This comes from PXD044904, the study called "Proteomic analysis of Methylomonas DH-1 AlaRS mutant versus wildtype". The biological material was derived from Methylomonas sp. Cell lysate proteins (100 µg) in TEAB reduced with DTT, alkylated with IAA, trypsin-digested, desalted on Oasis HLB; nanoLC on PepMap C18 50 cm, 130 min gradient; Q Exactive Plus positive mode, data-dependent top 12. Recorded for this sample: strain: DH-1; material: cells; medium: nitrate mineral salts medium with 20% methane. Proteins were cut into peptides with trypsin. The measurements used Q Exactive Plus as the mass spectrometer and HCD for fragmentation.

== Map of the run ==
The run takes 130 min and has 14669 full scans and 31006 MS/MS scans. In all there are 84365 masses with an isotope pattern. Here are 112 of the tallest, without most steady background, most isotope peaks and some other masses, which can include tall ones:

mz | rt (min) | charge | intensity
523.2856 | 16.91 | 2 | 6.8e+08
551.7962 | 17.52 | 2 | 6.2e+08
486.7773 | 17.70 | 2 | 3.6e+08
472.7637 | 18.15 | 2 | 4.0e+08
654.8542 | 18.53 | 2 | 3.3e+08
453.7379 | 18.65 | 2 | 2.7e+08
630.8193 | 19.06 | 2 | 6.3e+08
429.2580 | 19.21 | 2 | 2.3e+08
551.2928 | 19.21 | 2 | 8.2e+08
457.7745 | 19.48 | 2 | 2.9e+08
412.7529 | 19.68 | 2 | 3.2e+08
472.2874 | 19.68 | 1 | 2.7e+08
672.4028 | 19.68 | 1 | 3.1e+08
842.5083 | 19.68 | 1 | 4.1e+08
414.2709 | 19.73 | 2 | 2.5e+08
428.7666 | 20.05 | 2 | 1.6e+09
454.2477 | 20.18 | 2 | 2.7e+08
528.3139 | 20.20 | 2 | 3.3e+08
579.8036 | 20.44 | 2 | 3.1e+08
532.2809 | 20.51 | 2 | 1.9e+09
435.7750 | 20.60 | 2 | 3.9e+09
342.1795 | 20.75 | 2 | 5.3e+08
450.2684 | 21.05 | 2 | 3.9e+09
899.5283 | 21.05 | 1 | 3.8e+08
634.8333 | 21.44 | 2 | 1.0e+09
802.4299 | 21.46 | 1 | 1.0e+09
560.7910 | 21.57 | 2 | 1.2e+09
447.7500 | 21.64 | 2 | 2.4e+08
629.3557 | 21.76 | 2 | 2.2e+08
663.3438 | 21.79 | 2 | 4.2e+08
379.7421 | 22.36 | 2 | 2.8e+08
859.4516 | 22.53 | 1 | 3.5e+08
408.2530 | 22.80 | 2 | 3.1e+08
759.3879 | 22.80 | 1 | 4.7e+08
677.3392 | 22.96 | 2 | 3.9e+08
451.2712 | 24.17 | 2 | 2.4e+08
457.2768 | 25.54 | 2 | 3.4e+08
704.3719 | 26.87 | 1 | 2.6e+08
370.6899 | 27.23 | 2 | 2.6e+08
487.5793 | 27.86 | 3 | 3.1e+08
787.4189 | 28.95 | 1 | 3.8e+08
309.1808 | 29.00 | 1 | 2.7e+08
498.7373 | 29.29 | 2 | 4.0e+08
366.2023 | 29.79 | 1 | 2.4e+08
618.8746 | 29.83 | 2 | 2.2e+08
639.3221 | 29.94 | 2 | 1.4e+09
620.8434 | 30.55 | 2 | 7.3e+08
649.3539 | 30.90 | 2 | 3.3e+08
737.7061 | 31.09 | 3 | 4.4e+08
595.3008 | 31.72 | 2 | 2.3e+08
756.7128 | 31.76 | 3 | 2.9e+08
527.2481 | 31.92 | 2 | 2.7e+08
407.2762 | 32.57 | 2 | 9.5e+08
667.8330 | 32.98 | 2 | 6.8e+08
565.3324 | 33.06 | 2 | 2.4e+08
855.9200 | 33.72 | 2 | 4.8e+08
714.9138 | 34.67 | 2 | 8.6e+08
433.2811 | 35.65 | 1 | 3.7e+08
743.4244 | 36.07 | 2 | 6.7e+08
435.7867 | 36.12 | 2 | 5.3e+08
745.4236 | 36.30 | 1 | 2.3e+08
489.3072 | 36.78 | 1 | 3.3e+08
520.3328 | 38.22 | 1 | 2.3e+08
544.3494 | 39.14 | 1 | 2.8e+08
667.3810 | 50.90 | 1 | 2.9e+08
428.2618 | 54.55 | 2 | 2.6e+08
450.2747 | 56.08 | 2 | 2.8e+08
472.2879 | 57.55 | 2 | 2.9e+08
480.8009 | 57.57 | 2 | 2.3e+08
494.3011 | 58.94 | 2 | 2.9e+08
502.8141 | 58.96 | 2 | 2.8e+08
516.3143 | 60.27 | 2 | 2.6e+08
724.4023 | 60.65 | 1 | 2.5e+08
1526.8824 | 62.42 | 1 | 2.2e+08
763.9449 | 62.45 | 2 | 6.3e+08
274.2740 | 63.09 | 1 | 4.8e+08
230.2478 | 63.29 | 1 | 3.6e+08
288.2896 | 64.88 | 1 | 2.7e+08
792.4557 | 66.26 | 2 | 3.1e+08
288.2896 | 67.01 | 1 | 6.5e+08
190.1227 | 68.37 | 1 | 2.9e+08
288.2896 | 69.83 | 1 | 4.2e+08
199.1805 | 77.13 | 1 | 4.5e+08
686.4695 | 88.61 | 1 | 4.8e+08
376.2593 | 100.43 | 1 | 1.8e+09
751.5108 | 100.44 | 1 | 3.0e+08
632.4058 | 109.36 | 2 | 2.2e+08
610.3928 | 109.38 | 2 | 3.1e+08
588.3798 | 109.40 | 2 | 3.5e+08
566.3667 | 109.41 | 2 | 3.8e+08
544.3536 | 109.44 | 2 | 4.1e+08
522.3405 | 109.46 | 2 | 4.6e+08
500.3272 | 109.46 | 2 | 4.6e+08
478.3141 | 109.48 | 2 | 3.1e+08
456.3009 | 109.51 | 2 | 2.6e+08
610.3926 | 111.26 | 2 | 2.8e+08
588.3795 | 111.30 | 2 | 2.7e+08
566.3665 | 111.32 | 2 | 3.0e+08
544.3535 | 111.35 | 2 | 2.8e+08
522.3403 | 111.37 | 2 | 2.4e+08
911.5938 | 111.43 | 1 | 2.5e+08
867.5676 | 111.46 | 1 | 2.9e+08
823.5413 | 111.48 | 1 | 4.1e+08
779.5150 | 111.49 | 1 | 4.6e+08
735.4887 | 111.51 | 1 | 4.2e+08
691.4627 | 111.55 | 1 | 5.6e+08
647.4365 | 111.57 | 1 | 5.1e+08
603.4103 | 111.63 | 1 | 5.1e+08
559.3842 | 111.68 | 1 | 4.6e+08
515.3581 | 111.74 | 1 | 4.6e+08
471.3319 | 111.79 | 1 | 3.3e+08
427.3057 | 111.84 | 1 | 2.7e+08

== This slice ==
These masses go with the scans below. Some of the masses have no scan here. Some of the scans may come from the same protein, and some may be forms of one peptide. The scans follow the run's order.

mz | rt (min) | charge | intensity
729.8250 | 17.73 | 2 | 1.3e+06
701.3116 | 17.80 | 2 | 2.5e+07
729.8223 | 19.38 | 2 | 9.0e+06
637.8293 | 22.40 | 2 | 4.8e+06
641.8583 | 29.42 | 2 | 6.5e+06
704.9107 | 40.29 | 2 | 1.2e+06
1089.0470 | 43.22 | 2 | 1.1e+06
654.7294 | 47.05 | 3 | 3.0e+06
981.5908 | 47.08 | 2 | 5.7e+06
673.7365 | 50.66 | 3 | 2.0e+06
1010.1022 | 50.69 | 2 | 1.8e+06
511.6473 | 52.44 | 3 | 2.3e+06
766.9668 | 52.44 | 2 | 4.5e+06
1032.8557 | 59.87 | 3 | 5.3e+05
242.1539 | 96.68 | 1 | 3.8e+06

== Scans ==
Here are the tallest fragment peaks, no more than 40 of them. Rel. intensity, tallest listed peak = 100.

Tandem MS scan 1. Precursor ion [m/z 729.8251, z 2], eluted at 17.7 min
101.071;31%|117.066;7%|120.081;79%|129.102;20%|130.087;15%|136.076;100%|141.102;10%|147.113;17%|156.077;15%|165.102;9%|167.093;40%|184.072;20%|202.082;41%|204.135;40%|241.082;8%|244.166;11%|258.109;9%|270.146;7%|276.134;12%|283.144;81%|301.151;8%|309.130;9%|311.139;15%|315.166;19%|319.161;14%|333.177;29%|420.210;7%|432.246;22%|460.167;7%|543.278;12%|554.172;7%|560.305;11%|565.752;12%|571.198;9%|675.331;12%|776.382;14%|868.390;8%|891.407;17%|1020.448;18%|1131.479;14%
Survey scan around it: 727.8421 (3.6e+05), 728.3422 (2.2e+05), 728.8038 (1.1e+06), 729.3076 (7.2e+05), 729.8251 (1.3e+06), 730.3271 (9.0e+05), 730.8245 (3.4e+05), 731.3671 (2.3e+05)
Call: YFQEDTDQVE(+57.02)K
Est. probability: 75%
Competing matches: none
Fragment assignments:
  136.076 imm. Y
  283.144 a2
  120.081 imm. F
  101.071 imm. Q
  333.177 y2
  432.246 y3
  129.102 y1-H2O
  315.166 y2-H2O
  1020.448 y8
  891.407 y7
  147.113 y1
  130.087 y1-NH3
  311.139 b2
  776.382 y6
  1131.479 y9-NH3
  675.331 y5
  543.278 y4-NH3
  565.752 y9-H2O^2
  276.134 int(FQ)
  560.305 y4
  258.109 int(QE)
  460.167 int(DTDQ)

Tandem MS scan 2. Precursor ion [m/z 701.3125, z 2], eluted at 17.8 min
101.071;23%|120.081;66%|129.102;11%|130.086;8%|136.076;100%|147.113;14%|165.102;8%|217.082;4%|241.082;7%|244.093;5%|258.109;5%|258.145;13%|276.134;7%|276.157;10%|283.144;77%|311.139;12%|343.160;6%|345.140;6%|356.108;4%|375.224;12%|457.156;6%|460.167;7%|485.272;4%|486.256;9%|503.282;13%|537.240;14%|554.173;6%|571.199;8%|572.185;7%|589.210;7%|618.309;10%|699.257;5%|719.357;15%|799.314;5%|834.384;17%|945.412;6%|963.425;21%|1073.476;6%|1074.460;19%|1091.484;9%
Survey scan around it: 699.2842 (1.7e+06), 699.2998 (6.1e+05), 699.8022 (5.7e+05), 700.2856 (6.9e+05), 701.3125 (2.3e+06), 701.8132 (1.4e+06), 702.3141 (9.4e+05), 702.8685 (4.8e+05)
Call: YFQEDTDQVEK
Est. probability: 99%
Competing matches: none
Fragment assignments:
  136.076 imm. Y
  283.144 a2
  120.081 imm. F
  101.071 imm. Q
  963.425 y8
  1074.460 y9-NH3
  834.384 y7
  719.357 y6
  147.113 y1
  537.240 y9-H2O^2
  503.282 y4
  258.145 y2-H2O
  311.139 b2
  375.224 y3
  129.102 y1-H2O
  276.157 y2
  618.309 y5
  486.256 y4-NH3
  1091.484 y9
  130.086 y1-NH3
  276.134 int(FQ)
  460.167 int(DTDQ)
  945.412 y8-H2O
  343.160 int(DQV)
  345.140 int(TDQ)
  1073.476 y9-H2O
  244.093 int(DQ)
  258.109 int(QE)
  485.272 y4-H2O
  217.082 int(DT)

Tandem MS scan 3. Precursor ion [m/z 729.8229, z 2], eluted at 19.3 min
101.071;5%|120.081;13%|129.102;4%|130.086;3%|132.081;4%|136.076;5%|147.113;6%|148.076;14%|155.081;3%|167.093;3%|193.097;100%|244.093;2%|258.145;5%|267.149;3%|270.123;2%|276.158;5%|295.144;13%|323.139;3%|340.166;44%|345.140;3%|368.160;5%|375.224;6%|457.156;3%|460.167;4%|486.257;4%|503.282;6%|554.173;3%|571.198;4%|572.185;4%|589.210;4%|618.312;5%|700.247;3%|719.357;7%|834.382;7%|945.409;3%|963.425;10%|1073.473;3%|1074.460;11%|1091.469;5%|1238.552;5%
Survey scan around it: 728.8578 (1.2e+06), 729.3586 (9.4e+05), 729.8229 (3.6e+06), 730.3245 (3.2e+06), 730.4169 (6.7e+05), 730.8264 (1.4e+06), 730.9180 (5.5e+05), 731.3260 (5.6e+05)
Against scan 2, the neutral mass is about 57.02 Da heavier. The peaks in common include that scan's y1, y2, y3, y4, y5, y6, y7 and y8. Shifted by that mass: that scan's b2 to 368.160.
Call: (+57.02)-YFQEDTDQVEK
Est. probability: 80%
Competing matches: none
Fragment assignments:
  193.097 a1
  340.166 a2
  120.081 imm. F
  1074.460 y9-NH3
  963.425 y8
  834.382 y7
  719.357 y6
  147.113 y1
  503.282 y4
  375.224 y3
  136.076 imm. Y
  1238.552 y10
  368.160 b2
  258.145 y2-H2O
  276.158 y2
  618.312 y5
  101.071 imm. Q
  129.102 y1-H2O
  486.257 y4-NH3
  460.167 int(DTDQ)
  1073.473 y9-H2O
  130.086 y1-NH3
  345.140 int(TDQ)
  945.409 y8-H2O
  244.093 int(DQ)

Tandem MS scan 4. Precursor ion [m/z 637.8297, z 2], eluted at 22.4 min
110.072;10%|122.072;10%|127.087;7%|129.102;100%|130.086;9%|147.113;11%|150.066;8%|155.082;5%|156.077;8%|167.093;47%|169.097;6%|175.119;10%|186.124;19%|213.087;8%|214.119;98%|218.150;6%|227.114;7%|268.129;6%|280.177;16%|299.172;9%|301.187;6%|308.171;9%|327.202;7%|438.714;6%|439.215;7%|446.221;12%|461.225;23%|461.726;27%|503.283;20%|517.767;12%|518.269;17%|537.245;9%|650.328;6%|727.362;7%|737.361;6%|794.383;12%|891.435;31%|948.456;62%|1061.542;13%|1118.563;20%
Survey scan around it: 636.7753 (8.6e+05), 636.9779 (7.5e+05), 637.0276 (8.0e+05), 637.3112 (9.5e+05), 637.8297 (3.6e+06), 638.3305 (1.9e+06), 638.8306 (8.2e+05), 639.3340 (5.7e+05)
Call: (+57.02)-VGIGPGSIC(+57.02)TTR
Est. probability: 85%
Competing matches: none
Fragment assignments:
  129.102 a1
  214.119 b2
  948.456 y9
  891.435 y8
  1118.563 y11
  186.124 a2
  1061.542 y10
  446.221 y8^2
  794.383 y7
  175.119 y1
  537.245 y4
  127.087 int(GP-CO)
  327.202 b3
  737.361 y6
  650.328 y5
  155.082 int(GP)

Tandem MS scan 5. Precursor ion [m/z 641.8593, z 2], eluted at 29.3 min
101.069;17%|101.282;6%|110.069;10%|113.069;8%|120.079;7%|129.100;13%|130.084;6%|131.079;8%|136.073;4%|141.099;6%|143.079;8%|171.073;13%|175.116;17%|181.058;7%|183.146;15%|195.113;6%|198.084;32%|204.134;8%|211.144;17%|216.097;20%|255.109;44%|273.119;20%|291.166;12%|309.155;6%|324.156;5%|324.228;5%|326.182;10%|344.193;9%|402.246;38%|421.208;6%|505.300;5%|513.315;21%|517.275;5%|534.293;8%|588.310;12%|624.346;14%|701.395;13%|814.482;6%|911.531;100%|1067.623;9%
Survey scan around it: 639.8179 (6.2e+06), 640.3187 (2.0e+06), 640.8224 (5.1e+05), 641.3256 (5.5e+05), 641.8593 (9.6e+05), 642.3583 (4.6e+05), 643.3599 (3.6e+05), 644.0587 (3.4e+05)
Call: (+57.02)-GTGVPLIADGGIR
Est. probability: 65%
Competing matches: none
Fragment assignments:
  911.531 y9
  255.109 b3-H2O
  402.246 y4
  198.084 b2-H2O
  273.119 b3
  216.097 b2
  175.116 y1
  211.144 int(PL)
  701.395 y7
  588.310 y6
  1067.623 y11
  814.482 y8
  324.228 int(PLI)
  517.275 y5

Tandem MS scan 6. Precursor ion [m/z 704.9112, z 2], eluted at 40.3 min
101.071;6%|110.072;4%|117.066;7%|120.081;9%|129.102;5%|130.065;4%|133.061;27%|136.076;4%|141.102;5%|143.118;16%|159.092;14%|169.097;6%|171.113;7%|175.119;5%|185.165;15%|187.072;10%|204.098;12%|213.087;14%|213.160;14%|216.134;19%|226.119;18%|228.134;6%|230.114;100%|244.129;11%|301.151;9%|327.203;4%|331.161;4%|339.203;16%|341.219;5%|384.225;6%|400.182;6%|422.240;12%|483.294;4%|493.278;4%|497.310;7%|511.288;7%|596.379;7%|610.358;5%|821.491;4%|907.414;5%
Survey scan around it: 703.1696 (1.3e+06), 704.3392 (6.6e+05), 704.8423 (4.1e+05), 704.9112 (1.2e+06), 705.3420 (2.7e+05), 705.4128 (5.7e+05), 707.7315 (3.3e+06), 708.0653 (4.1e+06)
Call: IVAGVGVPQITAVAN
Est. probability: 99%
Competing matches: none
Fragment assignments:
  133.061 y1
  339.203 int(PQI)
  185.165 a2
  213.160 b2
  204.098 y2
  187.072 y2-NH3
  497.310 b6
  596.379 b7
  511.288 int(PQITA)
  228.134 int(VAG)
  101.071 imm. Q
  341.219 b4
  610.358 int(PQITAV)
  327.203 int(VAGV)
  821.491 b9

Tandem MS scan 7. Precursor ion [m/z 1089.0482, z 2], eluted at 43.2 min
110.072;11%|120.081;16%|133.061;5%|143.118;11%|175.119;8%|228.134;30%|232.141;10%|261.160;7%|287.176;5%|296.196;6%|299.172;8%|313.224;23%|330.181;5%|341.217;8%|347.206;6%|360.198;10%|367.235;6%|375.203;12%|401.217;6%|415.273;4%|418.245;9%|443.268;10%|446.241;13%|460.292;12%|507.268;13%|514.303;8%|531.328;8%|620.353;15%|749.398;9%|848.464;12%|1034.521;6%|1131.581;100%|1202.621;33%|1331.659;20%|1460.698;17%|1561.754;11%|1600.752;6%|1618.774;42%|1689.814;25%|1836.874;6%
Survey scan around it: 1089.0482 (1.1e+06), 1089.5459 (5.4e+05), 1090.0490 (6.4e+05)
Call: LGGLFAGTEEAPGEVELFQGR
Est. probability: 99%
Competing matches: none
Fragment assignments:
  1131.581 y10
  1618.774 y15
  1202.621 y11
  228.134 b3
  1689.814 y16
  313.224 a4
  1331.659 y12
  1460.698 y13
  120.081 imm. F
  620.353 y5
  446.241 int(LFQG)
  507.268 y4
  848.464 y7
  375.203 int(GGLF)
  1561.754 y14
  143.118 a2
  360.198 y3
  232.141 y2
  749.398 y6
  341.217 b4
  175.119 y1
  261.160 int(LF)
  1836.874 y17
  1034.521 y9
  1600.752 y15-H2O

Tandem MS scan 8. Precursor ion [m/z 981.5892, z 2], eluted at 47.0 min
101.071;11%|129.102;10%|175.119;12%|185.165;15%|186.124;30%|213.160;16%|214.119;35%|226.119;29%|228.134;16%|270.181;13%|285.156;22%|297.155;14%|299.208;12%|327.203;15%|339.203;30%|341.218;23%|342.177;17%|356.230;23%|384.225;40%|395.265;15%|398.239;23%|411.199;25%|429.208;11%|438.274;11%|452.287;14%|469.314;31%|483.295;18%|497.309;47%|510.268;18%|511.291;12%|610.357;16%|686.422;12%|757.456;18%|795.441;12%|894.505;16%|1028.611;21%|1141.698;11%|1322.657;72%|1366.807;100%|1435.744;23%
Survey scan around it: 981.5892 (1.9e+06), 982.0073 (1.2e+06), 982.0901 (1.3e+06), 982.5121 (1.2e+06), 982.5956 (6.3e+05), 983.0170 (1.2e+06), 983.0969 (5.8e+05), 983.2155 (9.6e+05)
Relative to scan 6, this peptide measures about 553.36 Da heavier. Recurring here: scan 6's b2, b4 and b6. Shifted by that mass: scan 6's y1 to 686.422 (y7 here), y2 to 757.456 (y8 here).
Call: IVAGVGVPQITAVANVAAALK
Est. probability: 90%
Competing matches: none
Fragment assignments:
  1366.807 y14
  497.309 b6
  384.225 int(VANV)
  214.119 int(GVG)
  469.314 a6
  339.203 int(PQI)
  341.218 b4
  285.156 int(VAN)
  1028.611 y11
  757.456 y8
  610.357 int(PQITAV)
  228.134 int(VAG)
  213.160 b2
  185.165 a2
  327.203 int(VAGV)
  511.291 int(PQITA)
  686.422 y7
  438.274 int(VPQI)
  101.071 imm. Q
  1141.698 y12
  129.102 y1-H2O

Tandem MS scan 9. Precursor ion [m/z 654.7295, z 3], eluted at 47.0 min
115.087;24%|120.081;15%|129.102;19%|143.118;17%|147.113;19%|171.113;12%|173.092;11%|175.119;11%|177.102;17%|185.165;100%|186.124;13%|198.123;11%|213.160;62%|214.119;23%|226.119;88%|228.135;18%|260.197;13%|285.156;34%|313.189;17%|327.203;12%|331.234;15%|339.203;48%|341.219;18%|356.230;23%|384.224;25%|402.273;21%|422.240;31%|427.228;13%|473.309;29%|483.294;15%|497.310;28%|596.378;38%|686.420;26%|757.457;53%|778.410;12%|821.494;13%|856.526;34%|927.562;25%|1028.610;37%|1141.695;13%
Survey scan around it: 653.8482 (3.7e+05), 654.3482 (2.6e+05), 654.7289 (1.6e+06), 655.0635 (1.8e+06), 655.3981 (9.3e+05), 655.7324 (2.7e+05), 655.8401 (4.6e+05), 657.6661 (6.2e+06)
Same neutral mass as scan 8, in a different charge state and at about the same time. Recurring here: scan 8's b2, b4, b6, y7, y8, y11 and y12.
Call: IVAGVGVPQITAVANVAAALK
Est. probability: 99%
Competing matches: none
Fragment assignments:
  185.165 a2
  226.119 int(PQ)
  213.160 b2
  757.457 y8
  339.203 int(PQI)
  596.378 b7
  1028.610 y11
  856.526 y9
  285.156 int(VAN)
  473.309 y5
  497.310 b6
  686.420 y7
  384.224 int(VANV)
  927.562 y10
  214.119 int(NV)
  402.273 y4
  147.113 y1
  129.102 y1-H2O
  228.135 int(VAG)
  341.219 b4
  313.189 int(GVGV)
  143.118 int(VA-CO)
  331.234 y3
  821.494 b9
  186.124 int(NV-CO)
  260.197 y2
  1141.695 y12
  171.113 int(VA)
  327.203 int(VAGV)
  198.123 int(PQ-CO)
  173.092 int(TA)

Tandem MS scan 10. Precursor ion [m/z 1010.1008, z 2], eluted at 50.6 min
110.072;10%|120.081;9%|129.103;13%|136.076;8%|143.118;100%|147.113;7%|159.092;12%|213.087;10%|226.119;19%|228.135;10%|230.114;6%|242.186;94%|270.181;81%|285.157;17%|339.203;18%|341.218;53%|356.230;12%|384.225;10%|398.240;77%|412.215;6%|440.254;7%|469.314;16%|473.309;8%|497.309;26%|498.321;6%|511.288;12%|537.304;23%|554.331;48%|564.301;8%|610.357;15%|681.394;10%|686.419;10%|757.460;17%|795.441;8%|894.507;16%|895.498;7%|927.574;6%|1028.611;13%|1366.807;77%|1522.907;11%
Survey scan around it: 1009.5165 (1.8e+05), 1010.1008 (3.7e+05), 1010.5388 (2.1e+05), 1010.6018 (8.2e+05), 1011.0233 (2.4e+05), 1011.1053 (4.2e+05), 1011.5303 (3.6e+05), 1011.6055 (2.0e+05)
Relative to scan 9, the neutral mass is about 57.02 Da heavier. Recurring here: that scan's y1, y5, y7, y8 and y11. Moved by the same mass: that scan's b2 to 270.181, b4 to 398.240, b6 to 554.331.
Call: (+57.02)-IVAGVGVPQITAVANVAAALK
Est. probability: 75%
Competing matches: none
Fragment assignments:
  143.118 a1
  242.186 a2
  270.181 b2
  1366.807 y14
  398.240 b4
  341.218 b3
  554.331 b6
  497.309 b5
  226.119 int(PQ)
  339.203 int(PQI)
  757.460 y8
  285.157 int(VAN)
  469.314 a5
  610.357 int(PQITAV)
  129.103 y1-H2O
  1028.611 y11
  511.288 int(PQITA)
  1522.907 y16
  686.419 y7
  384.225 int(VANV)
  228.135 int(VAG)
  473.309 y5
  147.113 y1
  440.254 int(PQIT)

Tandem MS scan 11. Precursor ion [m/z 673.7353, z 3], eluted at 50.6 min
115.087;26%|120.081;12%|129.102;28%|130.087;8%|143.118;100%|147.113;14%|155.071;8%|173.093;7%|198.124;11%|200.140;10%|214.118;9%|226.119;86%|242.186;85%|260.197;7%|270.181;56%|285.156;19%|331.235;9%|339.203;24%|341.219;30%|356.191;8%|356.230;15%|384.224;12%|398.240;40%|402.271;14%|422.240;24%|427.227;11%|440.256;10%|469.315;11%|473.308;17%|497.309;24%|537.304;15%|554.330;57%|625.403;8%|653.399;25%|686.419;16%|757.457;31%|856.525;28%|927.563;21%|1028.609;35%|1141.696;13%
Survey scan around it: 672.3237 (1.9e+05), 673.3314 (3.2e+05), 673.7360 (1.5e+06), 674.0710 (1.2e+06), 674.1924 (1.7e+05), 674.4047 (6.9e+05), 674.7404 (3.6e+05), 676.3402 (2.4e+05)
Compared with scan 9, the neutral mass is about 57.02 Da heavier. The peaks in common include scan 9's y4, y5, y7, y8, y9, y10, y11 and y12. Moved by the same mass: scan 9's b2 to 270.181, b4 to 398.240, b6 to 554.330, b7 to 653.399.
Call: (+57.02)-IVAGVGVPQITAVANVAAALK
Est. probability: 75%
Competing matches: none
Fragment assignments:
  143.118 a1
  226.119 int(PQ)
  242.186 a2
  554.330 b6
  270.181 b2
  398.240 b4
  1028.609 y11
  757.457 y8
  341.219 b3
  129.102 y1-H2O
  856.525 y9
  653.399 b7
  339.203 int(PQI)
  497.309 b5
  927.563 y10
  285.156 int(VAN)
  473.308 y5
  686.419 y7
  147.113 y1
  402.271 y4
  1141.696 y12
  384.224 int(VANV)
  198.124 int(PQ-CO)
  469.315 a5
  214.118 int(NV)
  331.235 y3
  625.403 a7
  130.087 y1-NH3
  356.191 int(AVAN)
  260.197 y2
  173.093 int(TA)

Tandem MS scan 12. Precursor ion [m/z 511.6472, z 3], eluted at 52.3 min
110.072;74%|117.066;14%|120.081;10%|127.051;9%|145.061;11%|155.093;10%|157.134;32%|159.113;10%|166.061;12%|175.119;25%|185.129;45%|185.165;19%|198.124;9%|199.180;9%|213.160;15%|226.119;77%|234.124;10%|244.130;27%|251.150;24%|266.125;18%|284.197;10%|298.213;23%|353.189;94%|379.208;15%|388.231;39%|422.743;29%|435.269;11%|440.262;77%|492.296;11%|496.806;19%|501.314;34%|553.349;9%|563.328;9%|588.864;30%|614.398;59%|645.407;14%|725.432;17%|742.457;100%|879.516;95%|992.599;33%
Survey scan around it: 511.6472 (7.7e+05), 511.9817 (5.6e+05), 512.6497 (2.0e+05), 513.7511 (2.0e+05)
Call: GSVLAIIHQLLGGVR
Est. probability: 99%
Competing matches: none
Fragment assignments:
  742.457 y7
  879.516 y8
  226.119 b3-H2O
  440.262 y8^2
  110.072 imm. H
  614.398 y6
  185.129 int(LA)
  388.231 y4
  501.314 y5
  992.599 y9
  157.134 int(LA-CO)
  588.864 y11^2
  244.130 b3
  175.119 y1
  251.150 int(IH)
  298.213 int(LAI)
  496.806 y9^2
  185.165 int(VL-CO)
  266.125 int(HQ)
  725.432 y7-NH3
  213.160 int(VL)
  379.208 int(IHQ)
  117.066 a2
  645.407 y12^2
  145.061 b2
  492.296 int(IIHQ)
  435.269 int(AIIH)
  284.197 int(VLA)
  127.051 b2-H2O
  553.349 y10^2

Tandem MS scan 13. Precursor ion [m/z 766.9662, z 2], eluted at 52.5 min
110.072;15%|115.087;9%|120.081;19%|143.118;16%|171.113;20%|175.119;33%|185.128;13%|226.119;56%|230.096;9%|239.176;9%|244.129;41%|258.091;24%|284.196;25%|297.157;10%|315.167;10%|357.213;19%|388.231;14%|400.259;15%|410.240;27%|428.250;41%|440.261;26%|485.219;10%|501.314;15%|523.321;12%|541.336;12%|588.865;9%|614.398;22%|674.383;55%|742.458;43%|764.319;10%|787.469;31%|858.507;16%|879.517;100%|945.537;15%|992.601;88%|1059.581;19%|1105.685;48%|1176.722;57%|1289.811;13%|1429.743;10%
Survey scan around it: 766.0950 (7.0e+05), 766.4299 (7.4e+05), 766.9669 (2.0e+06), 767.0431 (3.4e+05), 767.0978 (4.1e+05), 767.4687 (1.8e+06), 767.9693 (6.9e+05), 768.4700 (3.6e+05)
Same neutral mass as scan 12, in a different charge state and at about the same time. Shared peaks include scan 12's y4, y5, y6, y7, y8, y8^2, y9 and y11^2.
Call: GSVLAIIHQLLGGVR
Est. probability: 99%
Competing matches: none
Fragment assignments:
  879.517 y8
  992.601 y9
  1176.722 y11
  226.119 b3-H2O
  1105.685 y10
  742.458 y7
  428.250 b5
  244.129 b3
  175.119 y1
  410.240 b5-H2O
  440.261 y8^2
  284.196 int(VLA)
  614.398 y6
  171.113 int(LG)
  357.213 b4
  143.118 int(LG-CO)
  501.314 y5
  110.072 imm. H
  400.259 a5
  388.231 y4
  185.128 int(LA)
  1289.811 y12
  541.336 b6
  523.321 b6-H2O
  588.865 y11^2

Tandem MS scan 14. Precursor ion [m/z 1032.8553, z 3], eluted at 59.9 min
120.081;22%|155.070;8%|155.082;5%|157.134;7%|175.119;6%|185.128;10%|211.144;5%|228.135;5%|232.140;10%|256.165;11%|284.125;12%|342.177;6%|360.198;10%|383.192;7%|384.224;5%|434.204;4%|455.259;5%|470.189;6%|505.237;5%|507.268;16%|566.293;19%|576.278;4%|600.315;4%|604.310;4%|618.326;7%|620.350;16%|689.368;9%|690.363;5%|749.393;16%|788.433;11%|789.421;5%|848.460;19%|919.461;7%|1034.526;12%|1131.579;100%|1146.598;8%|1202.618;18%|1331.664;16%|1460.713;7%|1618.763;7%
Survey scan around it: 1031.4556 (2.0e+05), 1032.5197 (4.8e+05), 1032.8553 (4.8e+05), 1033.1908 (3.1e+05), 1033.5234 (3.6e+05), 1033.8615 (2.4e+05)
Call: ALAAGAYAVMLGGLFAGTEEAPGEVELFQGR via the M+1 peak
Est. probability: 99%
Competing matches: none
Fragment assignments:
  1131.579 y10
  120.081 imm. F
  848.460 y7
  566.293 y10^2
  1202.618 y11
  620.350 y5
  749.393 y6
  507.268 y4
  1331.664 y12
  284.125 int(PGE)
  1034.526 y9
  256.165 b3
  788.433 b9
  185.128 b2
  360.198 y3
  232.140 y2
  689.368 b8
  1146.598 b13
  383.192 int(PGEV)
  618.326 b7
  1460.713 y13
  919.461 b10
  1618.763 y15
  157.134 a2
  175.119 y1
  455.259 b6
  228.135 int(LGG)
  155.082 int(PG)
  384.224 b5
  600.315 b7-H2O

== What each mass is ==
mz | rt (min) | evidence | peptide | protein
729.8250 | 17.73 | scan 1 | YFQEDTDQVE(+57.02)K (uncertain) | guaB, if the peptide is right
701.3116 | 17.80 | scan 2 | YFQEDTDQVEK | guaB
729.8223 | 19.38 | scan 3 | (+57.02)-YFQEDTDQVEK (uncertain) | guaB, if the peptide is right
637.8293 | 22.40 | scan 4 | (+57.02)-VGIGPGSIC(+57.02)TTR | guaB
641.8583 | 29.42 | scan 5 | (+57.02)-GTGVPLIADGGIR (uncertain) | guaB, if the peptide is right
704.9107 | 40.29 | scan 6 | IVAGVGVPQITAVAN | guaB
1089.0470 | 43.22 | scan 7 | LGGLFAGTEEAPGEVELFQGR | guaB
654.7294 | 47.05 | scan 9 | IVAGVGVPQITAVANVAAALK | guaB
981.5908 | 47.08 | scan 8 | IVAGVGVPQITAVANVAAALK | guaB
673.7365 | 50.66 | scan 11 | (+57.02)-IVAGVGVPQITAVANVAAALK (uncertain) | guaB, if the peptide is right
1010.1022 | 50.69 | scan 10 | (+57.02)-IVAGVGVPQITAVANVAAALK (uncertain) | guaB, if the peptide is right
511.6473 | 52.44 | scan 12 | GSVLAIIHQLLGGVR | guaB
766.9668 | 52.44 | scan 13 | GSVLAIIHQLLGGVR | guaB
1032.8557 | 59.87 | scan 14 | ALAAGAYAVMLGGLFAGTEEAPGEVELFQGR via the M+1 peak | guaB
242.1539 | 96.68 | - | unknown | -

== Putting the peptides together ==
- Scans 2, 4, 6, 7, 8, 9, 12, 13 and 14: 7 peptides of Inosine-5'-monophosphate dehydrogenase (guaB, A0A291IDT7, Methylomonas koyamae). These scans cover residues 295-327, 348-378, 402-412 and 426-440 of its 488 residues. Scans 1, 3, 5, 10 and 11 may belong here too.